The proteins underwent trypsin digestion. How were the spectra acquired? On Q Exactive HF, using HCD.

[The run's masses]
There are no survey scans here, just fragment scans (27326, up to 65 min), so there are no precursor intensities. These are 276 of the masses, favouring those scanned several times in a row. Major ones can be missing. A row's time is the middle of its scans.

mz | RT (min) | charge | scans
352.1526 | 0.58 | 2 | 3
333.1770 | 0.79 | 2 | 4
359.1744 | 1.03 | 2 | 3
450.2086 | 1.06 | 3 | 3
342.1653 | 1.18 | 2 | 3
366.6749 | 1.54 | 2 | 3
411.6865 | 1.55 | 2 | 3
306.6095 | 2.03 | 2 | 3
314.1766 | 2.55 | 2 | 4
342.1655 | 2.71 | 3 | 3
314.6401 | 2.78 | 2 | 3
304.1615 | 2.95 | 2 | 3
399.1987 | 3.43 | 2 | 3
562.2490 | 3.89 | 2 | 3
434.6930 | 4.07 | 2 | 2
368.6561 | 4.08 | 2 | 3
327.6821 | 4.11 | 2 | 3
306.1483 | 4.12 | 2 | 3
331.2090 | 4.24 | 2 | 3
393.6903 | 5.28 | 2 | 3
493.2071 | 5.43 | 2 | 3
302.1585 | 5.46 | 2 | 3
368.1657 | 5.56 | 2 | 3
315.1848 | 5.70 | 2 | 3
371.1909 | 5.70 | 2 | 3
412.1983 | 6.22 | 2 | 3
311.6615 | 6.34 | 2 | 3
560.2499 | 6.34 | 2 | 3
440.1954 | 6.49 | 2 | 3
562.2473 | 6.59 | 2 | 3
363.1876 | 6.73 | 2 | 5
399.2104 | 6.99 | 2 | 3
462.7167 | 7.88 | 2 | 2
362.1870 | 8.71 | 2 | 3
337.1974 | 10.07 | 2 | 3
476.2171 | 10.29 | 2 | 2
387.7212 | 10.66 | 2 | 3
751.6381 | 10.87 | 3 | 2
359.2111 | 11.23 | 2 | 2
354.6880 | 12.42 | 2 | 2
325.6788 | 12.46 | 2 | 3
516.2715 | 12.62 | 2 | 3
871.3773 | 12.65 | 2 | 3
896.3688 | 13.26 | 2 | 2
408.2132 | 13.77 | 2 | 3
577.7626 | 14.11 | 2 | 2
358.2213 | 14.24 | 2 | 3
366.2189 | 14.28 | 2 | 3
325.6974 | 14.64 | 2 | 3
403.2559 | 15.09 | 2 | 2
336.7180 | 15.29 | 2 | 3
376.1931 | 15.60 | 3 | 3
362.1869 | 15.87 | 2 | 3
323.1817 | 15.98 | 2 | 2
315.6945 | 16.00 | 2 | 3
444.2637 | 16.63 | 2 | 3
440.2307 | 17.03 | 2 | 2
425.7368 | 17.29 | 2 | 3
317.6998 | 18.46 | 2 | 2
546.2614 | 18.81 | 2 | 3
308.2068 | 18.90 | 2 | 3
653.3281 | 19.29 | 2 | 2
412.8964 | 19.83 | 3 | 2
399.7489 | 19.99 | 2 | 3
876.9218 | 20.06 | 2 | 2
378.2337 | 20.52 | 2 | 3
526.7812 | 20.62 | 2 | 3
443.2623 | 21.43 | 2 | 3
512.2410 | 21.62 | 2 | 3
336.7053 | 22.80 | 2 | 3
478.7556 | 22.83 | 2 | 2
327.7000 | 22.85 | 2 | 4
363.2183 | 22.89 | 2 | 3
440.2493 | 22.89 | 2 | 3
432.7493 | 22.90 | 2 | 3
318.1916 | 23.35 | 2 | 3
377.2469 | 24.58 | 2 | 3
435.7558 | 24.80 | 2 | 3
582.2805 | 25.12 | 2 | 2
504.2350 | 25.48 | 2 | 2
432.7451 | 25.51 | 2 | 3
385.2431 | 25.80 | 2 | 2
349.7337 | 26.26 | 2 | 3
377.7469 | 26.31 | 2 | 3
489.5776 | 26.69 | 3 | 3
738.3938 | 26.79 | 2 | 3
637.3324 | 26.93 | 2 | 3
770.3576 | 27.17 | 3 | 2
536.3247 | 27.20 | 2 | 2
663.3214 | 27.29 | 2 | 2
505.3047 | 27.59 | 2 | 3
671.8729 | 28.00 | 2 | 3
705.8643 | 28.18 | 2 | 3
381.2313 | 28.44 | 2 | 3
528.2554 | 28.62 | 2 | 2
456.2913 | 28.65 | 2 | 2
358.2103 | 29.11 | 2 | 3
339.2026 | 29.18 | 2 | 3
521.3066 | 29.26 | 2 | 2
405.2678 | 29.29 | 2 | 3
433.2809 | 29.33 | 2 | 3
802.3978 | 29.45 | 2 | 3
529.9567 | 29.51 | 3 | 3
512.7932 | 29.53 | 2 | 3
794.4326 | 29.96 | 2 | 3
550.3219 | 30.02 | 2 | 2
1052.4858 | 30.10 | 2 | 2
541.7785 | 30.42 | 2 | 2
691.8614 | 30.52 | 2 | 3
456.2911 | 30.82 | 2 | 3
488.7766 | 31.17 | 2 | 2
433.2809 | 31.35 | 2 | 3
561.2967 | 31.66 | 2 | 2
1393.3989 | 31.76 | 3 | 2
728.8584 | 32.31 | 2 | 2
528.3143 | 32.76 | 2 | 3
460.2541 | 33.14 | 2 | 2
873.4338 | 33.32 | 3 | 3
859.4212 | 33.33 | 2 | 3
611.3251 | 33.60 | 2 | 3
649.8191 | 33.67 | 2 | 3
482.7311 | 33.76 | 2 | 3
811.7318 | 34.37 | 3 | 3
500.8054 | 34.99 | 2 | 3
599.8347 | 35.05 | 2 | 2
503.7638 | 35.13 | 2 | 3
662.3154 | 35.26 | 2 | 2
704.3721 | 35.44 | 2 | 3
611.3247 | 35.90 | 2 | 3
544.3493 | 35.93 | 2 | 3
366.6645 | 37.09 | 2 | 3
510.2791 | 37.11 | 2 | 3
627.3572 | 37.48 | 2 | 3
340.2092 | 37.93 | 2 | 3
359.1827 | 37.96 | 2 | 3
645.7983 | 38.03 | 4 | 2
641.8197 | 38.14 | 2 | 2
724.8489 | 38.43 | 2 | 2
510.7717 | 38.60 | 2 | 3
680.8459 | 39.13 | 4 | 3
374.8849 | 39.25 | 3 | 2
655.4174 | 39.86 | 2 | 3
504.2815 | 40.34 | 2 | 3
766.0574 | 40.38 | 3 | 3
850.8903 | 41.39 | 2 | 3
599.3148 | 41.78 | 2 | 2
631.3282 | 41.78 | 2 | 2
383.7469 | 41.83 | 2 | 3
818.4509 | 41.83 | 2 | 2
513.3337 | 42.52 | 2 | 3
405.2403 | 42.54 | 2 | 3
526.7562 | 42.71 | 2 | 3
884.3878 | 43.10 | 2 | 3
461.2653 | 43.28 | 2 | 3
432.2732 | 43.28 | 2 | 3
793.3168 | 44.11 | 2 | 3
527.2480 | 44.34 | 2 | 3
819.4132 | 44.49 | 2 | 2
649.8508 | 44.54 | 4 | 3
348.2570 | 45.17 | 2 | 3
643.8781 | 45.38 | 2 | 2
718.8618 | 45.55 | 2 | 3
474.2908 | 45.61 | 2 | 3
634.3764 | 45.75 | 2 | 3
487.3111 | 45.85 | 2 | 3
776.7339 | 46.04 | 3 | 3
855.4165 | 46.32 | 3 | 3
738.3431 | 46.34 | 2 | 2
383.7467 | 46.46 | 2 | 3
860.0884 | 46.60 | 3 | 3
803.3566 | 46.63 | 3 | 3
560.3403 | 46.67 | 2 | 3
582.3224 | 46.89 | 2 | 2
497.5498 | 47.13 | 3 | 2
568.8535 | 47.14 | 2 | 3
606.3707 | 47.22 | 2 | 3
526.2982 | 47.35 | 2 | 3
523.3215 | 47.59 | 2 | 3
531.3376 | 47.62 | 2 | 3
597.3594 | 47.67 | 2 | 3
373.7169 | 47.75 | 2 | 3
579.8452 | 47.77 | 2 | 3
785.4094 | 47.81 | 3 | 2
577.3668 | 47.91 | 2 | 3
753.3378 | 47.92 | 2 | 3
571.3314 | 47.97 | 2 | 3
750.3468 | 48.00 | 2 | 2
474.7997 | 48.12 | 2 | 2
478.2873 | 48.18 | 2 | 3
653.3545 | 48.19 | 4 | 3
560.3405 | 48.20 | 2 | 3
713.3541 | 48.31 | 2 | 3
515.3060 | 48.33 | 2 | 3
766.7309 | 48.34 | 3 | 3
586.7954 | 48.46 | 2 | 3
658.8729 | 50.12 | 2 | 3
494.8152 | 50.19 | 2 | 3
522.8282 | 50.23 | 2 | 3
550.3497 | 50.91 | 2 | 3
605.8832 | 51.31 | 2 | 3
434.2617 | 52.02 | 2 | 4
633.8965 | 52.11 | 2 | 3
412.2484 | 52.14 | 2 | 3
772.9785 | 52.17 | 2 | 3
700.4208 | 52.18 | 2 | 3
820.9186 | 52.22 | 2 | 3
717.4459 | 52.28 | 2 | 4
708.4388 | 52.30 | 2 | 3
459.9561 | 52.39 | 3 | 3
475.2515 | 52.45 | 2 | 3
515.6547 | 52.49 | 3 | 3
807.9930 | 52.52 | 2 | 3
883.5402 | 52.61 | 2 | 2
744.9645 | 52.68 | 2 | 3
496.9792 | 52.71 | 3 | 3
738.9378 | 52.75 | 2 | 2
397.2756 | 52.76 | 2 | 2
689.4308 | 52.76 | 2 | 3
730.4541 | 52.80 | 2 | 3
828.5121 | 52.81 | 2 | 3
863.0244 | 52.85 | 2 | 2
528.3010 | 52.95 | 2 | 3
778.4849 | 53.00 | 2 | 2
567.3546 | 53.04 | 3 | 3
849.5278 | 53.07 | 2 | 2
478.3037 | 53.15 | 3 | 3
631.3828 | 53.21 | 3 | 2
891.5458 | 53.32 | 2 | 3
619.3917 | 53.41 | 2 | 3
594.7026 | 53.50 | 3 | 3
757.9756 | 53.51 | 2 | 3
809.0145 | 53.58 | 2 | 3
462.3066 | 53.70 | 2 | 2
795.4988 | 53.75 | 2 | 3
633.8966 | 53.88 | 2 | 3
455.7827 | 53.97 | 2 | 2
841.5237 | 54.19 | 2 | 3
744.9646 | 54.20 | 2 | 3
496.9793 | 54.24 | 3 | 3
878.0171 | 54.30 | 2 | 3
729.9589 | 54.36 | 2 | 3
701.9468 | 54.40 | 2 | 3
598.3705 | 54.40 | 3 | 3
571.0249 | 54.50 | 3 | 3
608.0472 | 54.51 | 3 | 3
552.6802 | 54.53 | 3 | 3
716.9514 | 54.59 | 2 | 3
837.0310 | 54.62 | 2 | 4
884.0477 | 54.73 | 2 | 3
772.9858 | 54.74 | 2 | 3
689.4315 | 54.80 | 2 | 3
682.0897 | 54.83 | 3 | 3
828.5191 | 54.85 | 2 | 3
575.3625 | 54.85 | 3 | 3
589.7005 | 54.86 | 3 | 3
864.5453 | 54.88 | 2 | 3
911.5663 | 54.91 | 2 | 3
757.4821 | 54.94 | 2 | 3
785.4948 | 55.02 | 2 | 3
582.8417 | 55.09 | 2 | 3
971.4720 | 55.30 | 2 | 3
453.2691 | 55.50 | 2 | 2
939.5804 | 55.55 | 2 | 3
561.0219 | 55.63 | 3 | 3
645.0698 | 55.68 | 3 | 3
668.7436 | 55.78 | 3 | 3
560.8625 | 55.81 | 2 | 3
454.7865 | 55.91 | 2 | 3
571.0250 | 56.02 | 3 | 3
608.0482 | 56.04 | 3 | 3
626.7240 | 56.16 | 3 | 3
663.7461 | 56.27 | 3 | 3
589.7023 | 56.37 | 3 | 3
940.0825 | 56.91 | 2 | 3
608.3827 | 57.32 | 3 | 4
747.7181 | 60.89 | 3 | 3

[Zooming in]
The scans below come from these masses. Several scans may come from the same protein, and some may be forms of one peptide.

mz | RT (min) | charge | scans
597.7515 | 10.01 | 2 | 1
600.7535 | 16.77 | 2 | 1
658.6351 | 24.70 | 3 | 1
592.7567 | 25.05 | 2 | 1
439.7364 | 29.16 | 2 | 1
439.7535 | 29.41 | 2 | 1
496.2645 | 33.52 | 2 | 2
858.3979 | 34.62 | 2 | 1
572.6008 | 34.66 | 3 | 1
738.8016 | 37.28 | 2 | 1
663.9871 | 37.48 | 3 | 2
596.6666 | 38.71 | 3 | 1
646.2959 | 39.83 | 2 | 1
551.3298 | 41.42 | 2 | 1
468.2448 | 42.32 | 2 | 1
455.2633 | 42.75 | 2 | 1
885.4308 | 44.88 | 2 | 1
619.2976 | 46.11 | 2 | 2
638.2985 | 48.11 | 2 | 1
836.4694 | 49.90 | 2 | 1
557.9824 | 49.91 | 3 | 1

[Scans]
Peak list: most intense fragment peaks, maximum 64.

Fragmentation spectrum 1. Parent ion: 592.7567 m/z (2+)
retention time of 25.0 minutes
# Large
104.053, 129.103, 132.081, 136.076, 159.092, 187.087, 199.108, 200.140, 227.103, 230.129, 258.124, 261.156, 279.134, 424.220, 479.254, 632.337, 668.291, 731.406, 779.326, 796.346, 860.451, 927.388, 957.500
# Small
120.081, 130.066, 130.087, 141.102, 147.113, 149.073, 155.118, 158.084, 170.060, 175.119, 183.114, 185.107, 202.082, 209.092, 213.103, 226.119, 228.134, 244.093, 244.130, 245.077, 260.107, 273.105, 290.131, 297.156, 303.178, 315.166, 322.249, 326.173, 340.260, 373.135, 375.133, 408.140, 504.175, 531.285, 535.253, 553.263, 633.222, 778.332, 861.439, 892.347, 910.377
Rank 1: AWMQDEYNK (confidence 0.99)
Matched peaks: imm(M) = 104.053 | y1-H2O = 129.103 | y1-NH3 = 130.087 | imm(Y) = 136.076 | y1 = 147.113 | imm(W) = 159.092 | a2 = 230.129 | y2-NH3 = 244.130 | b2 = 258.124 | y2 = 261.156 | QDE internal = 373.135 | MQD internal = 375.133 | DEY internal = 408.140 | y3 = 424.220 | MQDE internal = 504.175 | y4-H2O = 535.253 | y4 = 553.263 | y5 = 668.291 | y6-H2O = 778.332 | y6-NH3 = 779.326 | y6 = 796.346 | y7 = 927.388

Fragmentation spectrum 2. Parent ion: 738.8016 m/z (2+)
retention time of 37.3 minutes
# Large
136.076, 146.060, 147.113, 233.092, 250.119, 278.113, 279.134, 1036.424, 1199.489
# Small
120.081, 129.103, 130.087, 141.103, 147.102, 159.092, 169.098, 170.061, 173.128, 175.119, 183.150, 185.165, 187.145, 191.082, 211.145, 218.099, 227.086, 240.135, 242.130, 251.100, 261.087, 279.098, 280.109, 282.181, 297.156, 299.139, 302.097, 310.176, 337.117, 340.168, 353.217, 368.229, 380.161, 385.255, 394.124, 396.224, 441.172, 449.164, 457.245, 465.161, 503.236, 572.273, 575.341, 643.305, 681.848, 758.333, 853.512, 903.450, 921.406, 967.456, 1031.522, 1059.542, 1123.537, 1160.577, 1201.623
Rank 1: NYYDYDADFYK (confidence 0.99)
Matched peaks: imm(F) = 120.081 | y1-H2O = 129.103 | y1-NH3 = 130.087 | imm(Y) = 136.076 | y1 = 147.113 | a2 = 250.119 | b2-NH3 = 261.087 | b2 = 278.113 | YD internal = 279.098 | DAD internal = 302.097 | y2 = 310.176 | DYD internal = 394.124 | b3 = 441.172 | DADF internal = 449.164 | y3 = 457.245 | DYDA internal = 465.161 | y4 = 572.273 | y5 = 643.305 | y6 = 758.333 | y7 = 921.406 | y8 = 1036.424 | y9 = 1199.489

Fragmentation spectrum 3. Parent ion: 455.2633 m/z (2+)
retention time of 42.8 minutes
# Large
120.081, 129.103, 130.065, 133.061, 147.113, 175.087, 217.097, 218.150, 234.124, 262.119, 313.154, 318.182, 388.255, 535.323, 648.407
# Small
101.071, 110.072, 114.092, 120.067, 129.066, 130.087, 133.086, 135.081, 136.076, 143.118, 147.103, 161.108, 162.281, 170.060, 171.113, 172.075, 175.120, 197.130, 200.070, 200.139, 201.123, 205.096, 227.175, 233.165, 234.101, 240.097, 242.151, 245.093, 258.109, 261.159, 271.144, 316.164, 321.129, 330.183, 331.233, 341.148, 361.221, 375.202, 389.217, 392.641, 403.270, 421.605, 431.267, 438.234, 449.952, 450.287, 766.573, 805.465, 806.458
Rank 1: NFIFGIAK (confidence 0.99)
Matched peaks: imm(F) = 120.081 | y1-H2O = 129.103 | y1-NH3 = 130.087 | GI-CO internal = 143.118 | y1 = 147.113 | GI internal = 171.113 | y2-H2O = 200.139 | y2-NH3 = 201.123 | FG internal = 205.096 | y2 = 218.150 | FI-CO internal = 233.165 | a2 = 234.124 | GIA internal = 242.151 | b2-NH3 = 245.093 | FI internal = 261.159 | b2 = 262.119 | IFG internal = 318.182 | y3 = 331.233 | b3 = 375.202 | y4 = 388.255 | FGIA internal = 389.217 | IFGI internal = 431.267 | y5 = 535.323 | y6 = 648.407

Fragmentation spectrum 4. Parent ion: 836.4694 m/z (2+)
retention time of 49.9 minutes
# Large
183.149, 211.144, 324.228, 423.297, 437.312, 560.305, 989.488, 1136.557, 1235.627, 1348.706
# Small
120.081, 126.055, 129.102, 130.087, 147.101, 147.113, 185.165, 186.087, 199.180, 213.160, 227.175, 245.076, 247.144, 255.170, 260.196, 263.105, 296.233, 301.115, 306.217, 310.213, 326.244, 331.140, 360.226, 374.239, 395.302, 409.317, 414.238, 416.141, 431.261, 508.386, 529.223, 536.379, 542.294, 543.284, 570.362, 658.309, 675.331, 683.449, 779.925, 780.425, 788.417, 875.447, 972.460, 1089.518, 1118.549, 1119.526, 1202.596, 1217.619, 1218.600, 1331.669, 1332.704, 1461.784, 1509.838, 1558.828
Rank 1: LPIIVFNSLDEGNLK (confidence 0.99)
Matched peaks: imm(F) = 120.081 | y1-H2O = 129.102 | y1-NH3 = 130.087 | y1 = 147.113 | a2 = 183.149 | IV-CO internal = 185.165 | II-CO internal = 199.180 | b2 = 211.144 | IV internal = 213.160 | II internal = 227.175 | DE internal = 245.076 | VF internal = 247.144 | y2 = 260.196 | a3 = 296.233 | EGN internal = 301.115 | b3-H2O = 306.217 | b3 = 324.228 | IIV internal = 326.244 | IVF internal = 360.226 | y3 = 374.239 | a4 = 409.317 | y4-NH3 = 414.238 | DEGN internal = 416.141 | PIIV internal = 423.297 | y4 = 431.261 | b4 = 437.312 | a5 = 508.386 | b5 = 536.379 | y5-H2O = 542.294 | y5 = 560.305 | PIIVF internal = 570.362 | y6-NH3 = 658.309 | y6 = 675.331 | b6 = 683.449 | y14++ = 779.925 | y14++ iso1 = 780.425 | y7 = 788.417 | y8 = 875.447 | y9-NH3 = 972.460 | y9 = 989.488 | y10-H2O = 1118.549 | y10-NH3 = 1119.526 | y10 = 1136.557 | y11-H2O = 1217.619 | y11-NH3 = 1218.600 | y11 = 1235.627 | y12 = 1348.706 | y13 = 1461.784

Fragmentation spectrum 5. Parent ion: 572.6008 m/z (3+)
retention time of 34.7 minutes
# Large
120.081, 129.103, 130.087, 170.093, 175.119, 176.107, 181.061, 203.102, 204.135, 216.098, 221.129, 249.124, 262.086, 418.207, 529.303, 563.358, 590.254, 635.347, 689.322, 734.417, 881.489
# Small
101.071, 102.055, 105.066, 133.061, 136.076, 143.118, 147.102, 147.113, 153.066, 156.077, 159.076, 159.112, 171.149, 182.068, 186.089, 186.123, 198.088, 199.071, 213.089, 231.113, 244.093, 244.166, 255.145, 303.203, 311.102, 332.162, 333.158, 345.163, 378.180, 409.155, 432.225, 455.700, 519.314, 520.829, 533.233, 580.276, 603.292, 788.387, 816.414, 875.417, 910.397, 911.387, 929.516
Rank 1: FTFTTDQSVVGDNER (confidence 0.99)
Matched peaks: imm(Q) = 101.071 | imm(E) = 102.055 | imm(F) = 120.081 | y1 = 175.119 | QS-H2O internal = 198.088 | TT internal = 203.102 | QS internal = 216.098 | a2 = 221.129 | b2-H2O = 231.113 | DQ internal = 244.093 | b2 = 249.124 | y6++ = 345.163 | b3-H2O = 378.180 | y3 = 418.207 | y4 = 533.233 | b5-H2O = 580.276 | y5 = 590.254 | y6 = 689.322 | y7 = 788.387 | y8 = 875.417 | b8-H2O = 910.397 | b8-NH3 = 911.387

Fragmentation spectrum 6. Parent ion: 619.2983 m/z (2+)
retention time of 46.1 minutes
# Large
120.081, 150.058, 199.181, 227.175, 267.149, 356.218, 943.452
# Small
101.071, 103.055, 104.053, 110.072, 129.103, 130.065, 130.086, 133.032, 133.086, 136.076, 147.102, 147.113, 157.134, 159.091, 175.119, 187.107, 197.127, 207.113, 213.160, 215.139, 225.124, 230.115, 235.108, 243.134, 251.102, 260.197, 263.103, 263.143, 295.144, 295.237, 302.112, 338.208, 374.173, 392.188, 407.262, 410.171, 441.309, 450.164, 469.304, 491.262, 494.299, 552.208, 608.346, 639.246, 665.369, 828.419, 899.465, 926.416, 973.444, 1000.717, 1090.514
Rank 1: FFDYGNSFLK (confidence 0.99)
Matched peaks: imm(F) = 120.081 | y1-H2O = 129.103 | y1-NH3 = 130.086 | imm(Y) = 136.076 | y1 = 147.113 | SF-CO internal = 207.113 | SF internal = 235.108 | y2 = 260.197 | FD internal = 263.103 | a2 = 267.149 | b2 = 295.144 | y3 = 407.262 | b3 = 410.171 | DYGN internal = 450.164 | y4 = 494.299 | y5 = 608.346 | y6 = 665.369 | y7 = 828.419 | y8-NH3 = 926.416 | y8 = 943.452 | y9 = 1090.514

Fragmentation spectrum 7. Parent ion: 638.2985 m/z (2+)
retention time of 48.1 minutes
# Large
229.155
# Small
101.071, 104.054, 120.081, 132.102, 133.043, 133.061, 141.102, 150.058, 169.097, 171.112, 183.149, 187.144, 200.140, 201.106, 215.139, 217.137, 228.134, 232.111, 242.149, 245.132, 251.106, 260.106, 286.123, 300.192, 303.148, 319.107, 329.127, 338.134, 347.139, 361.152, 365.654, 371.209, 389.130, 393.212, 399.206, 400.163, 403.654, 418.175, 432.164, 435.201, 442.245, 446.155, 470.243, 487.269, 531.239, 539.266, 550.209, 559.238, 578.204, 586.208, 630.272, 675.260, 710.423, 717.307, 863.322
Rank 1: C(+57.02)VSAC(+57.02)PMGLAPL (confidence 0.99)
Matched peaks: imm(M) = 104.054 | y1 = 132.102 | a1 = 133.043 | AP-CO internal = 141.102 | AP internal = 169.097 | GL internal = 171.112 | y2 = 229.155 | a2 = 232.111 | GLA internal = 242.149 | b2 = 260.106 | PMG internal = 286.123 | y3 = 300.192 | SAC(+57.02) internal = 319.107 | b3-H2O = 329.127 | b3 = 347.139 | C(+57.02)PM internal = 389.130 | PMGL internal = 399.206 | b4-H2O = 400.163 | b4 = 418.175 | C(+57.02)PMG internal = 446.155 | PMGLA internal = 470.243 | a5 = 550.209 | b5 = 578.204 | b6 = 675.260 | b8 = 863.322

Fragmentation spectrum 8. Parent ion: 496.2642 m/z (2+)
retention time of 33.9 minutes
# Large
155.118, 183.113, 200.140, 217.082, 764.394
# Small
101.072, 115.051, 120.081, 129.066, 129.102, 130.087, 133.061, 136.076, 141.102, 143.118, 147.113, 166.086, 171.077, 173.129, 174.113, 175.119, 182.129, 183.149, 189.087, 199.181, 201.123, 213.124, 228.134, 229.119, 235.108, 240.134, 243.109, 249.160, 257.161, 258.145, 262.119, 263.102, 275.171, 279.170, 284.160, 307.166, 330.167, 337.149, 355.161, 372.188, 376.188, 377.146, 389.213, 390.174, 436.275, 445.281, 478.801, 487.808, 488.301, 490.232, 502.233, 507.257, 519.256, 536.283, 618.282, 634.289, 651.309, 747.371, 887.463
Rank 1: NILDFNQK (confidence 0.99)
Matched peaks: imm(Q) = 101.072 | imm(F) = 120.081 | y1-H2O = 129.102 | y1-NH3 = 130.087 | y1 = 147.113 | a2 = 200.140 | LD-CO internal = 201.123 | b2 = 228.134 | LD internal = 229.119 | DF-CO internal = 235.108 | NQ internal = 243.109 | y2-H2O = 257.161 | y2-NH3 = 258.145 | FN internal = 262.119 | DF internal = 263.102 | y2 = 275.171 | y3-NH3 = 372.188 | LDF internal = 376.188 | DFN internal = 377.146 | y3 = 389.213 | FNQ internal = 390.174 | LDFN internal = 490.232 | y4-NH3 = 519.256 | y4 = 536.283 | y5-NH3 = 634.289 | y5 = 651.309 | y6-NH3 = 747.371 | y6 = 764.394

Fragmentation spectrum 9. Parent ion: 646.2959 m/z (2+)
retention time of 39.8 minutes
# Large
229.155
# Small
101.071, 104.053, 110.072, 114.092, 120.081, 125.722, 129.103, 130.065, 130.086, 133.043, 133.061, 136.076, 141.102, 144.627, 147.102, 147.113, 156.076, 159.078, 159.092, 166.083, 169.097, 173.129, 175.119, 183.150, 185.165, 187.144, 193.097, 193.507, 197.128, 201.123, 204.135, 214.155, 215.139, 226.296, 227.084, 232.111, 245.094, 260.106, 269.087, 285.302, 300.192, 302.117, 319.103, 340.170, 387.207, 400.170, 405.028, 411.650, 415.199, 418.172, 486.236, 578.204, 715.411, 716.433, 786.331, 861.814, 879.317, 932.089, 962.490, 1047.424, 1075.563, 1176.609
Compared with scan 7, this peptide measures about 15.99 Da heavier. Recurring here: that scan's b2, b4, b5, y2 and y3. Shifted by that mass: scan 7's b8 to 879.317.
Rank 1: C(+57.02)VSAC(+57.02)PM(+15.99)GLAPL (confidence 0.98)
Matched peaks: imm(M) = 104.053 | y1-H2O = 114.092 | a1 = 133.043 | y2 = 229.155 | a2 = 232.111 | b2 = 260.106 | y3 = 300.192 | PM(+15.99)G internal = 302.117 | b4-H2O = 400.170 | PM(+15.99)GL internal = 415.199 | b4 = 418.172 | PM(+15.99)GLA internal = 486.236 | b5 = 578.204 | b8 = 879.317

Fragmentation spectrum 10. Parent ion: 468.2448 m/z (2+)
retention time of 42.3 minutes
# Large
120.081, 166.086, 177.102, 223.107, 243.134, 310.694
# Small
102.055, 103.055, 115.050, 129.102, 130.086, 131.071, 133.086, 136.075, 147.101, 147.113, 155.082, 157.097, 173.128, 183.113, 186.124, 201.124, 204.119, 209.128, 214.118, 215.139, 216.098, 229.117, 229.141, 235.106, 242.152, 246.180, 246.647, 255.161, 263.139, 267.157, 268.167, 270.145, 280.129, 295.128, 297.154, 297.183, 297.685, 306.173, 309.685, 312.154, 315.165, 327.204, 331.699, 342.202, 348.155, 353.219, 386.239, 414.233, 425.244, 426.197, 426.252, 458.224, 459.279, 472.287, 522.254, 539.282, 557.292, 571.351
Rank 1: LEVTNVGGF (confidence 0.99)
Matched peaks: imm(E) = 102.055 | GG internal = 115.050 | imm(F) = 120.081 | VG-CO internal = 129.102 | VG internal = 157.097 | y1 = 166.086 | VT-CO internal = 173.128 | VT-H2O internal = 183.113 | NV-CO internal = 186.124 | VT internal = 201.124 | NV internal = 214.118 | a2 = 215.139 | TN internal = 216.098 | y2 = 223.107 | EV internal = 229.117 | b2 = 243.134 | y3 = 280.129 | VTN-H2O internal = 297.154 | VTN internal = 315.165 | b3 = 342.202 | VTNV internal = 414.233 | b4-H2O = 425.244 | b5-H2O = 539.282 | b5 = 557.292

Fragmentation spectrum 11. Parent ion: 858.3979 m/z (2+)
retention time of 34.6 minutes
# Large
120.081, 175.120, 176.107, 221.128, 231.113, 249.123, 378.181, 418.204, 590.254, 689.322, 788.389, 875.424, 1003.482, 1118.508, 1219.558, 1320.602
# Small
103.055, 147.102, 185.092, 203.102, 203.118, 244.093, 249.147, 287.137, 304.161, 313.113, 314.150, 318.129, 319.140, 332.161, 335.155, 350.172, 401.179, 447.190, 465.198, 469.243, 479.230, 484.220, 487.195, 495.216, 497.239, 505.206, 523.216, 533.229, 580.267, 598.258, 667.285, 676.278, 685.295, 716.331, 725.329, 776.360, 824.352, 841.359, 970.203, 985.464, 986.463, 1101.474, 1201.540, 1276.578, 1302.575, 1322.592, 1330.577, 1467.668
Same neutral mass as scan 5, at another charge and at about the same time. Recurring here: that scan's b2, y1, y3, y4, y5, y6, y7 and y8.
Rank 1: FTFTTDQSVVGDNER (confidence 0.99)
Matched peaks: imm(F) = 120.081 | y1 = 175.120 | TT-H2O internal = 185.092 | TT internal = 203.102 | a2 = 221.128 | b2-H2O = 231.113 | DQ internal = 244.093 | b2 = 249.123 | y2-NH3 = 287.137 | y2 = 304.161 | TTD internal = 318.129 | TFT-H2O internal = 332.161 | TFT internal = 350.172 | b3-H2O = 378.181 | y3-NH3 = 401.179 | y3 = 418.204 | FTTD internal = 465.198 | a4 = 469.243 | b4-H2O = 479.230 | b4 = 497.239 | y4 = 533.229 | y5 = 590.254 | y6 = 689.322 | y13-H2O++ = 725.329 | y7 = 788.389 | b7-NH3 = 824.352 | y8 = 875.424 | y9-H2O = 985.464 | y9-NH3 = 986.463 | y9 = 1003.482 | y10-NH3 = 1101.474 | y10 = 1118.508 | y11-H2O = 1201.540 | y11 = 1219.558 | y12 = 1320.602 | y13 = 1467.668

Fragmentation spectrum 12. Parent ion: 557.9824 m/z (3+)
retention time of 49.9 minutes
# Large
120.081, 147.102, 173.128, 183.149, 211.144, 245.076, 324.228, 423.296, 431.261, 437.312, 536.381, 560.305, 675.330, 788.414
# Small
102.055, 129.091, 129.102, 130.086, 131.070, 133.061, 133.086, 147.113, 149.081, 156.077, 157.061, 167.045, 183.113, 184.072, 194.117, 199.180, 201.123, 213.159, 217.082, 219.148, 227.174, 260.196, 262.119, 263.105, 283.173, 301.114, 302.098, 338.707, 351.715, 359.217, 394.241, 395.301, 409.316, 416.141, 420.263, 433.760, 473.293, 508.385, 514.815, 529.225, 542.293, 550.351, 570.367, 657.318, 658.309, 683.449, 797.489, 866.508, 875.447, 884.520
The same neutral mass as scan 4, at another charge and at about the same time. Shared peaks include that scan's b6, y1, y2, y4, y5, y6, y7 and y8.
Rank 1: LPIIVFNSLDEGNLK (confidence 0.99)
Matched peaks: imm(E) = 102.055 | imm(F) = 120.081 | y1-H2O = 129.102 | y1-NH3 = 130.086 | y1 = 147.113 | SL-CO internal = 173.128 | SL-H2O internal = 183.113 | a2 = 183.149 | II-CO internal = 199.180 | SL internal = 201.123 | b2 = 211.144 | IV internal = 213.159 | DE-CO internal = 217.082 | II internal = 227.174 | DE internal = 245.076 | y2 = 260.196 | FN internal = 262.119 | EGN internal = 301.114 | DEG internal = 302.098 | b3 = 324.228 | a4 = 409.316 | DEGN internal = 416.141 | PIIV internal = 423.296 | y4 = 431.261 | b4 = 437.312 | a5 = 508.385 | b5 = 536.381 | y5-H2O = 542.293 | y5 = 560.305 | PIIVF internal = 570.367 | y6-H2O = 657.318 | y6-NH3 = 658.309 | y6 = 675.330 | b6 = 683.449 | y7 = 788.414 | b7 = 797.489 | b8-H2O = 866.508 | y8 = 875.447 | b8 = 884.520

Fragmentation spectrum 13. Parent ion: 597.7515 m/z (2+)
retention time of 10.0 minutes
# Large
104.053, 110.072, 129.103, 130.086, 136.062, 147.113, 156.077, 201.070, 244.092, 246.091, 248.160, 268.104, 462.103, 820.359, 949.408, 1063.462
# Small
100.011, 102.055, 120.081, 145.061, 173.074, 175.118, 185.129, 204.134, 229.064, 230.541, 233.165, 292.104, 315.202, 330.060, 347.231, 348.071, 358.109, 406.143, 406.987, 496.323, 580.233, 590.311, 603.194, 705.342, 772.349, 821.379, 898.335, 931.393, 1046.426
Rank 1: MNEDDNEVTK (confidence 0.99)
Matched peaks: imm(E) = 102.055 | imm(M) = 104.053 | y1-H2O = 129.103 | y1-NH3 = 130.086 | y1 = 147.113 | b2-NH3 = 229.064 | NE internal = 244.092 | b2 = 246.091 | y2 = 248.160 | y3 = 347.231 | b3-NH3 = 358.109 | y5 = 590.311 | y6 = 705.342 | y7 = 820.359 | y8-H2O = 931.393 | y8 = 949.408 | y9-NH3 = 1046.426 | y9 = 1063.462

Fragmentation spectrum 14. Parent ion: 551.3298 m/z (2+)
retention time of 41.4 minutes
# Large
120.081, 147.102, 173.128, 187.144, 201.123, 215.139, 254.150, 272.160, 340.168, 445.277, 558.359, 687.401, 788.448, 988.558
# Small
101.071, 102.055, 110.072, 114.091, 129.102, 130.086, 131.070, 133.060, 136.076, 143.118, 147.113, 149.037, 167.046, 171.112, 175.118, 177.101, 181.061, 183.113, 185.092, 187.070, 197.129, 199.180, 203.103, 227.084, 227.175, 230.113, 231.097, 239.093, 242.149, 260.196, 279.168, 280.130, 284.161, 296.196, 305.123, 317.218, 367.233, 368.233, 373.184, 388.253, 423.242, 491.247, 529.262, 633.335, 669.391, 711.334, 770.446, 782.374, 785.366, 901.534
Rank 1: LSITEIGAGLK (confidence 0.99)
Matched peaks: imm(E) = 102.055 | y1-H2O = 129.102 | y1-NH3 = 130.086 | y1 = 147.113 | a2 = 173.128 | b2-H2O = 183.113 | b2 = 201.123 | IGA internal = 242.149 | y2 = 260.196 | b3-H2O = 296.196 | y3 = 317.218 | y4 = 388.253 | y5 = 445.277 | y6 = 558.359 | y7-H2O = 669.391 | y7 = 687.401 | y8-H2O = 770.446 | y8 = 788.448 | y9 = 901.534 | y10 = 988.558

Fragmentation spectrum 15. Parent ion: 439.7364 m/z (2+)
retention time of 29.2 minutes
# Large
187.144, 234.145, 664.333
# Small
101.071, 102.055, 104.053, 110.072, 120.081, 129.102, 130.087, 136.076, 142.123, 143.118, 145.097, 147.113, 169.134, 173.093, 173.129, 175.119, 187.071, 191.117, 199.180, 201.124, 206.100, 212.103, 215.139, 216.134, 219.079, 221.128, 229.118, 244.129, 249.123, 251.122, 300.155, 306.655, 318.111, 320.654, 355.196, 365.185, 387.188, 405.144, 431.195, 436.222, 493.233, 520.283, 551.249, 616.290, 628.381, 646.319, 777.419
Rank 1: TILDAMSK (confidence 0.99)
Matched peaks: imm(M) = 104.053 | y1-H2O = 129.102 | y1-NH3 = 130.087 | y1 = 147.113 | DA internal = 187.071 | a2 = 187.144 | LD-CO internal = 201.124 | b2 = 215.139 | y2-H2O = 216.134 | MS internal = 219.079 | LD internal = 229.118 | y2 = 234.145 | LDA internal = 300.155 | DAM internal = 318.111 | y3 = 365.185 | DAMS internal = 405.144 | LDAM internal = 431.195 | y4 = 436.222 | y5 = 551.249 | y6-H2O = 646.319 | y6 = 664.333 | y7 = 777.419

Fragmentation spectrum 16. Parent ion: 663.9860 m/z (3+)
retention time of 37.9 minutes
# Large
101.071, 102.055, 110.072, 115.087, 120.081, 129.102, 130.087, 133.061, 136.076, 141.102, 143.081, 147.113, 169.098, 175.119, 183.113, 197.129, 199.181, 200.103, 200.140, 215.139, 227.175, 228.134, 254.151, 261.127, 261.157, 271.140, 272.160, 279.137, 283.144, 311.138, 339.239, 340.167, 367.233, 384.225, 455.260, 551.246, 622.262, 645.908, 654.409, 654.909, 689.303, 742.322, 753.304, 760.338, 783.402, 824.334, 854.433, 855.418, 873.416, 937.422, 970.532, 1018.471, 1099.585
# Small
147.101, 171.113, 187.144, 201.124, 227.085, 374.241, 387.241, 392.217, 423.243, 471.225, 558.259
Rank 1: AAQIAAEQAAQIAMENGM(+15.99)R (confidence 0.90); else AAQIAAEQAAQIAM(+15.99)ENGMR (confidence 0.05)
Matched peaks under the best match: imm(Q) = 101.071 | imm(E) = 102.055 | a2 = 115.087 | b2 = 143.081 | y1 = 175.119 | b3 = 271.140 | b4 = 384.225 | b5 = 455.260 | y5 = 622.262 | y6-CH4SO = 689.303 | y6 = 753.304 | y7-CH4SO = 760.338 | b8 = 783.402 | y7 = 824.334 | b9 = 854.433 | y8 = 937.422

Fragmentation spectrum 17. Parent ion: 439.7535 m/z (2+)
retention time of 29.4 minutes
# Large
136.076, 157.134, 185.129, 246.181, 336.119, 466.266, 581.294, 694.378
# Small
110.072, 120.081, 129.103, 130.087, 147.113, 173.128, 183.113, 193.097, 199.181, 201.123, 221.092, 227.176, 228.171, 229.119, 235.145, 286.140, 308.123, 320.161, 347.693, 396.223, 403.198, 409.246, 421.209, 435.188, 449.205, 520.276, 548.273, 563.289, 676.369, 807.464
Rank 1: ALIDGYVK (confidence 0.99)
Matched peaks: y1-H2O = 129.103 | y1-NH3 = 130.087 | imm(Y) = 136.076 | y1 = 147.113 | a2 = 157.134 | b2 = 185.129 | GY-CO internal = 193.097 | LI-CO internal = 199.181 | ID-CO internal = 201.123 | GY internal = 221.092 | LI internal = 227.176 | y2-H2O = 228.171 | ID internal = 229.119 | y2 = 246.181 | IDG internal = 286.140 | GYV internal = 320.161 | DGY internal = 336.119 | y6++ = 347.693 | y3 = 409.246 | DGYV internal = 435.188 | IDGY internal = 449.205 | y4 = 466.266 | y5-H2O = 563.289 | y5 = 581.294 | y6-H2O = 676.369 | y6 = 694.378 | y7 = 807.464

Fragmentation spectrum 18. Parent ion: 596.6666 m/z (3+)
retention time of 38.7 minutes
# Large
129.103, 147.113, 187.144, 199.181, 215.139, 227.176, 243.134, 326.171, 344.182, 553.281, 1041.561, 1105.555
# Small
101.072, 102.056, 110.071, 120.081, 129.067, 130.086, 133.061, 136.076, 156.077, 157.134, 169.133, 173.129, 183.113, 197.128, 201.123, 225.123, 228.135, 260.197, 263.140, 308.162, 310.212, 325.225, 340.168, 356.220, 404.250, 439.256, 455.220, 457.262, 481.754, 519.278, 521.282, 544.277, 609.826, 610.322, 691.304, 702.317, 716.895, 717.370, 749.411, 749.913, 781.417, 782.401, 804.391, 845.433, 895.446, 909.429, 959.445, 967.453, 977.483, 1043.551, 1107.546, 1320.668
Rank 1: IIEITIPVKM(+15.99)DDGSIK (confidence 0.98)
Matched peaks: imm(E) = 102.056 | y1-H2O = 129.103 | y1-NH3 = 130.086 | y1 = 147.113 | a2 = 199.181 | b2 = 227.176 | y2 = 260.197 | IPV internal = 310.212 | PVK internal = 325.225 | EIT-H2O internal = 326.171 | EIT internal = 344.182 | b3 = 356.220 | y4 = 404.250 | y8++ = 455.220 | y5 = 519.278 | y10-CH4SO++ = 521.282 | y10-H2O++ = 544.277 | y10++ = 553.281 | y11++ = 609.826 | PVKM(+15.99)DD internal = 702.317 | y13++ = 716.895 | y14-CH4SO++ = 749.411 | y14-CH4SO++ iso1 = 749.913 | y14++ = 781.417 | y8-CH4SO = 845.433 | y8 = 909.429 | y10-CH4SO = 1041.561 | y10 = 1105.555

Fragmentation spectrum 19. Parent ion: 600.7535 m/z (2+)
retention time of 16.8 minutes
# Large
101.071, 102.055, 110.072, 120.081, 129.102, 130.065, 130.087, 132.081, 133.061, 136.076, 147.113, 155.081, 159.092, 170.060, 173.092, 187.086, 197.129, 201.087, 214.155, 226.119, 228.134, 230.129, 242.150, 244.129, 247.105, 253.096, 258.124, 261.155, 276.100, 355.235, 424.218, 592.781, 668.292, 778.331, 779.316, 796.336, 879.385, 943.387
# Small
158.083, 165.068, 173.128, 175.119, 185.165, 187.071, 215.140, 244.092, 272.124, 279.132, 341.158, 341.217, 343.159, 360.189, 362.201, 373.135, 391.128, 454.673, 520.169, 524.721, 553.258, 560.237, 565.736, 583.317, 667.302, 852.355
Relative to scan 1, the neutral mass is about 15.99 Da heavier. The peaks in common include scan 1's b2, y1, y2, y3, y4, y5 and y6. Shifted by that mass: that scan's y7 to 943.387.
Rank 1: AWM(+15.99)QDEYNK (confidence 0.99)
Matched peaks: imm(Q) = 101.071 | imm(E) = 102.055 | y1-H2O = 129.102 | y1-NH3 = 130.087 | imm(Y) = 136.076 | y1 = 147.113 | imm(W) = 159.092 | a2 = 230.129 | y2-NH3 = 244.129 | b2 = 258.124 | y2 = 261.155 | b3-CH4SO = 341.158 | QDE internal = 373.135 | M(+15.99)QD internal = 391.128 | y3 = 424.218 | M(+15.99)QDE internal = 520.169 | y4 = 553.258 | y5 = 668.292 | y6-H2O = 778.331 | y6-NH3 = 779.316 | y6 = 796.336 | y7-CH4SO = 879.385 | y7 = 943.387

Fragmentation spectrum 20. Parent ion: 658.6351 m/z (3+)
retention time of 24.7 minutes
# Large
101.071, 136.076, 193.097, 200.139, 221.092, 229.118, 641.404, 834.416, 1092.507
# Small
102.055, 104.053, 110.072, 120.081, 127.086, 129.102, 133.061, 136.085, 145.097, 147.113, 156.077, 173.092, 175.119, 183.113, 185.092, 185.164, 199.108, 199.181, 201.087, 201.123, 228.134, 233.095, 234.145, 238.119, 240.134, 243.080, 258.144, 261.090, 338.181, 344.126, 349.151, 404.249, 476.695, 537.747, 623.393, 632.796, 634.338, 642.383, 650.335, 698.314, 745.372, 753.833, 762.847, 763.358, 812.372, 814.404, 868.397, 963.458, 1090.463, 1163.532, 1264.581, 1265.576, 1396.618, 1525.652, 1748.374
Rank 1: GYQVEMTAEEAETEKEK at M+2 (confidence 0.99)
Matched peaks: imm(Q) = 101.071 | imm(E) = 102.055 | imm(M) = 104.053 | y1-H2O = 129.102 | imm(Y) = 136.076 | TA-CO internal = 145.097 | y1 = 147.113 | TA internal = 173.092 | a2 = 193.097 | QV-CO internal = 200.139 | AE internal = 201.087 | VE-CO internal = 201.123 | b2 = 221.092 | QV internal = 228.134 | VE internal = 229.118 | MT internal = 233.095 | EM-H2O internal = 243.080 | y2-H2O = 258.144 | EM internal = 261.090 | b3 = 349.151 | y3 = 404.249 | y9-H2O++ = 537.747 | y11++ = 632.796 | y5 = 634.338 | y12++ = 698.314 | y6-H2O = 745.372 | y13-H2O++ = 753.833 | y13++ = 762.847 | y14++ = 812.372 | y7 = 834.416 | y8 = 963.458 | y9 = 1092.507 | y10 = 1163.532 | y11 = 1264.581 | y11 iso1 = 1265.576

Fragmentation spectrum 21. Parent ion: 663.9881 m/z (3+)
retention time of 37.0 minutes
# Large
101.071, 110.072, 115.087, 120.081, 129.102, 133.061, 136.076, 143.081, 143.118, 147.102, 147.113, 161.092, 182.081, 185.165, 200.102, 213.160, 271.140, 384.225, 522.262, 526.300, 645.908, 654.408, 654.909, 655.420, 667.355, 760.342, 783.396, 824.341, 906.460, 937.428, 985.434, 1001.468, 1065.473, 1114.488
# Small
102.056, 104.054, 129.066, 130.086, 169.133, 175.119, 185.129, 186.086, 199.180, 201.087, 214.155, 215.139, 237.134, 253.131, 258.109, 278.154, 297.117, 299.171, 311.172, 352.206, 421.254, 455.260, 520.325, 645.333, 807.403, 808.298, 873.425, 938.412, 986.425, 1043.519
Same precursor as scan 16. A modification may sit on another residue here, which would move the fragments between the two sites. Shared peaks include that scan's b2, b3, b4, b5, b8, y1, y7 and y8.
Rank 1: AAQIAAEQAAQIAM(+15.99)ENGMR (confidence 0.70); else AAQIAAEQAAQIAMENGM(+15.99)R (confidence 0.25)
Matched peaks under the best match: imm(Q) = 101.071 | imm(E) = 102.056 | imm(M) = 104.054 | a2 = 115.087 | b2 = 143.081 | y1 = 175.119 | b3-H2O = 253.131 | b3 = 271.140 | b4 = 384.225 | b5 = 455.260 | b6 = 526.300 | y7-CH4SO = 760.342 | b8 = 783.396 | y7 = 824.341 | y8-CH4SO = 873.425 | y8 = 937.428 | y9 = 1065.473

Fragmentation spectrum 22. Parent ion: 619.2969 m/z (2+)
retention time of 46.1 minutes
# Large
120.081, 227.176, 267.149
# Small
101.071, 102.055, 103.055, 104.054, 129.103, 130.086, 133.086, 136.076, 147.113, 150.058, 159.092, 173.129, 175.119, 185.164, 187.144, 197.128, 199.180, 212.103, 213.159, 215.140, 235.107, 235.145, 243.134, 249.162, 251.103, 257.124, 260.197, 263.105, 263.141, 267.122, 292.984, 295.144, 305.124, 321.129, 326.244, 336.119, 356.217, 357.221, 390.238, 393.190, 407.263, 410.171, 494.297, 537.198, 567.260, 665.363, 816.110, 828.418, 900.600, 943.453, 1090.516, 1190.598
The same precursor as scan 6 and at about the same time. The peaks in common include that scan's y1, y2, y3, y4, y6, y7, y8 and y9.
Rank 1: FFDYGNSFLK (confidence 0.99)
Matched peaks: imm(F) = 120.081 | y1-H2O = 129.103 | y1-NH3 = 130.086 | imm(Y) = 136.076 | y1 = 147.113 | SF internal = 235.107 | y2 = 260.197 | FD internal = 263.105 | a2 = 267.149 | b2 = 295.144 | DYG internal = 336.119 | y3-NH3 = 390.238 | y3 = 407.263 | b3 = 410.171 | y4 = 494.297 | y6 = 665.363 | y7 = 828.418 | y8 = 943.453 | y9 = 1090.516

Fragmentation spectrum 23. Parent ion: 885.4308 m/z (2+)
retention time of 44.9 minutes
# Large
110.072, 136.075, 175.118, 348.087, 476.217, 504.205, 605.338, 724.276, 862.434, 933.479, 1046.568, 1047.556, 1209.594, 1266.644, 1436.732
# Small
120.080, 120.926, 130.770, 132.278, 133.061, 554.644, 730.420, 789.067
Rank 1: ADM(+15.99)GIGYLAQEPSVFR (confidence 0.90)
Matched peaks: imm(F) = 120.080 | imm(Y) = 136.075 | y1 = 175.118 | a5 = 476.217 | b5 = 504.205 | y5 = 605.338 | y7 = 862.434 | y8 = 933.479 | y9 = 1046.568 | y11 = 1266.644 | y13 = 1436.732

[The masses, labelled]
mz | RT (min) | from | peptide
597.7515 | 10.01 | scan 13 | MNEDDNEVTK
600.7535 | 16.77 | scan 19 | AWM(+15.99)QDEYNK
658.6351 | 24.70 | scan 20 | GYQVEMTAEEAETEKEK at M+2
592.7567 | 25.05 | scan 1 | AWMQDEYNK
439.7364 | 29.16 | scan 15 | TILDAMSK
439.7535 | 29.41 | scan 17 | ALIDGYVK
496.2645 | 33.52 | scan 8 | NILDFNQK
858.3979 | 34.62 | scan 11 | FTFTTDQSVVGDNER
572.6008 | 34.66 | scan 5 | FTFTTDQSVVGDNER
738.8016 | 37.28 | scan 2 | NYYDYDADFYK
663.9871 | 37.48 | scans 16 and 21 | AAQIAAEQAAQIAMENGM(+15.99)R (site uncertain)
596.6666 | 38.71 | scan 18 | IIEITIPVKM(+15.99)DDGSIK
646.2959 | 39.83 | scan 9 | C(+57.02)VSAC(+57.02)PM(+15.99)GLAPL
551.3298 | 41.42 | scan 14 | LSITEIGAGLK
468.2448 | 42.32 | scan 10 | LEVTNVGGF
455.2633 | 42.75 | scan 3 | NFIFGIAK
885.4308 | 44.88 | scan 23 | ADM(+15.99)GIGYLAQEPSVFR
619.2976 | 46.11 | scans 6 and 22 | FFDYGNSFLK
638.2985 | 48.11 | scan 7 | C(+57.02)VSAC(+57.02)PMGLAPL
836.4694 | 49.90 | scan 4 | LPIIVFNSLDEGNLK
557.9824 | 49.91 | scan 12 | LPIIVFNSLDEGNLK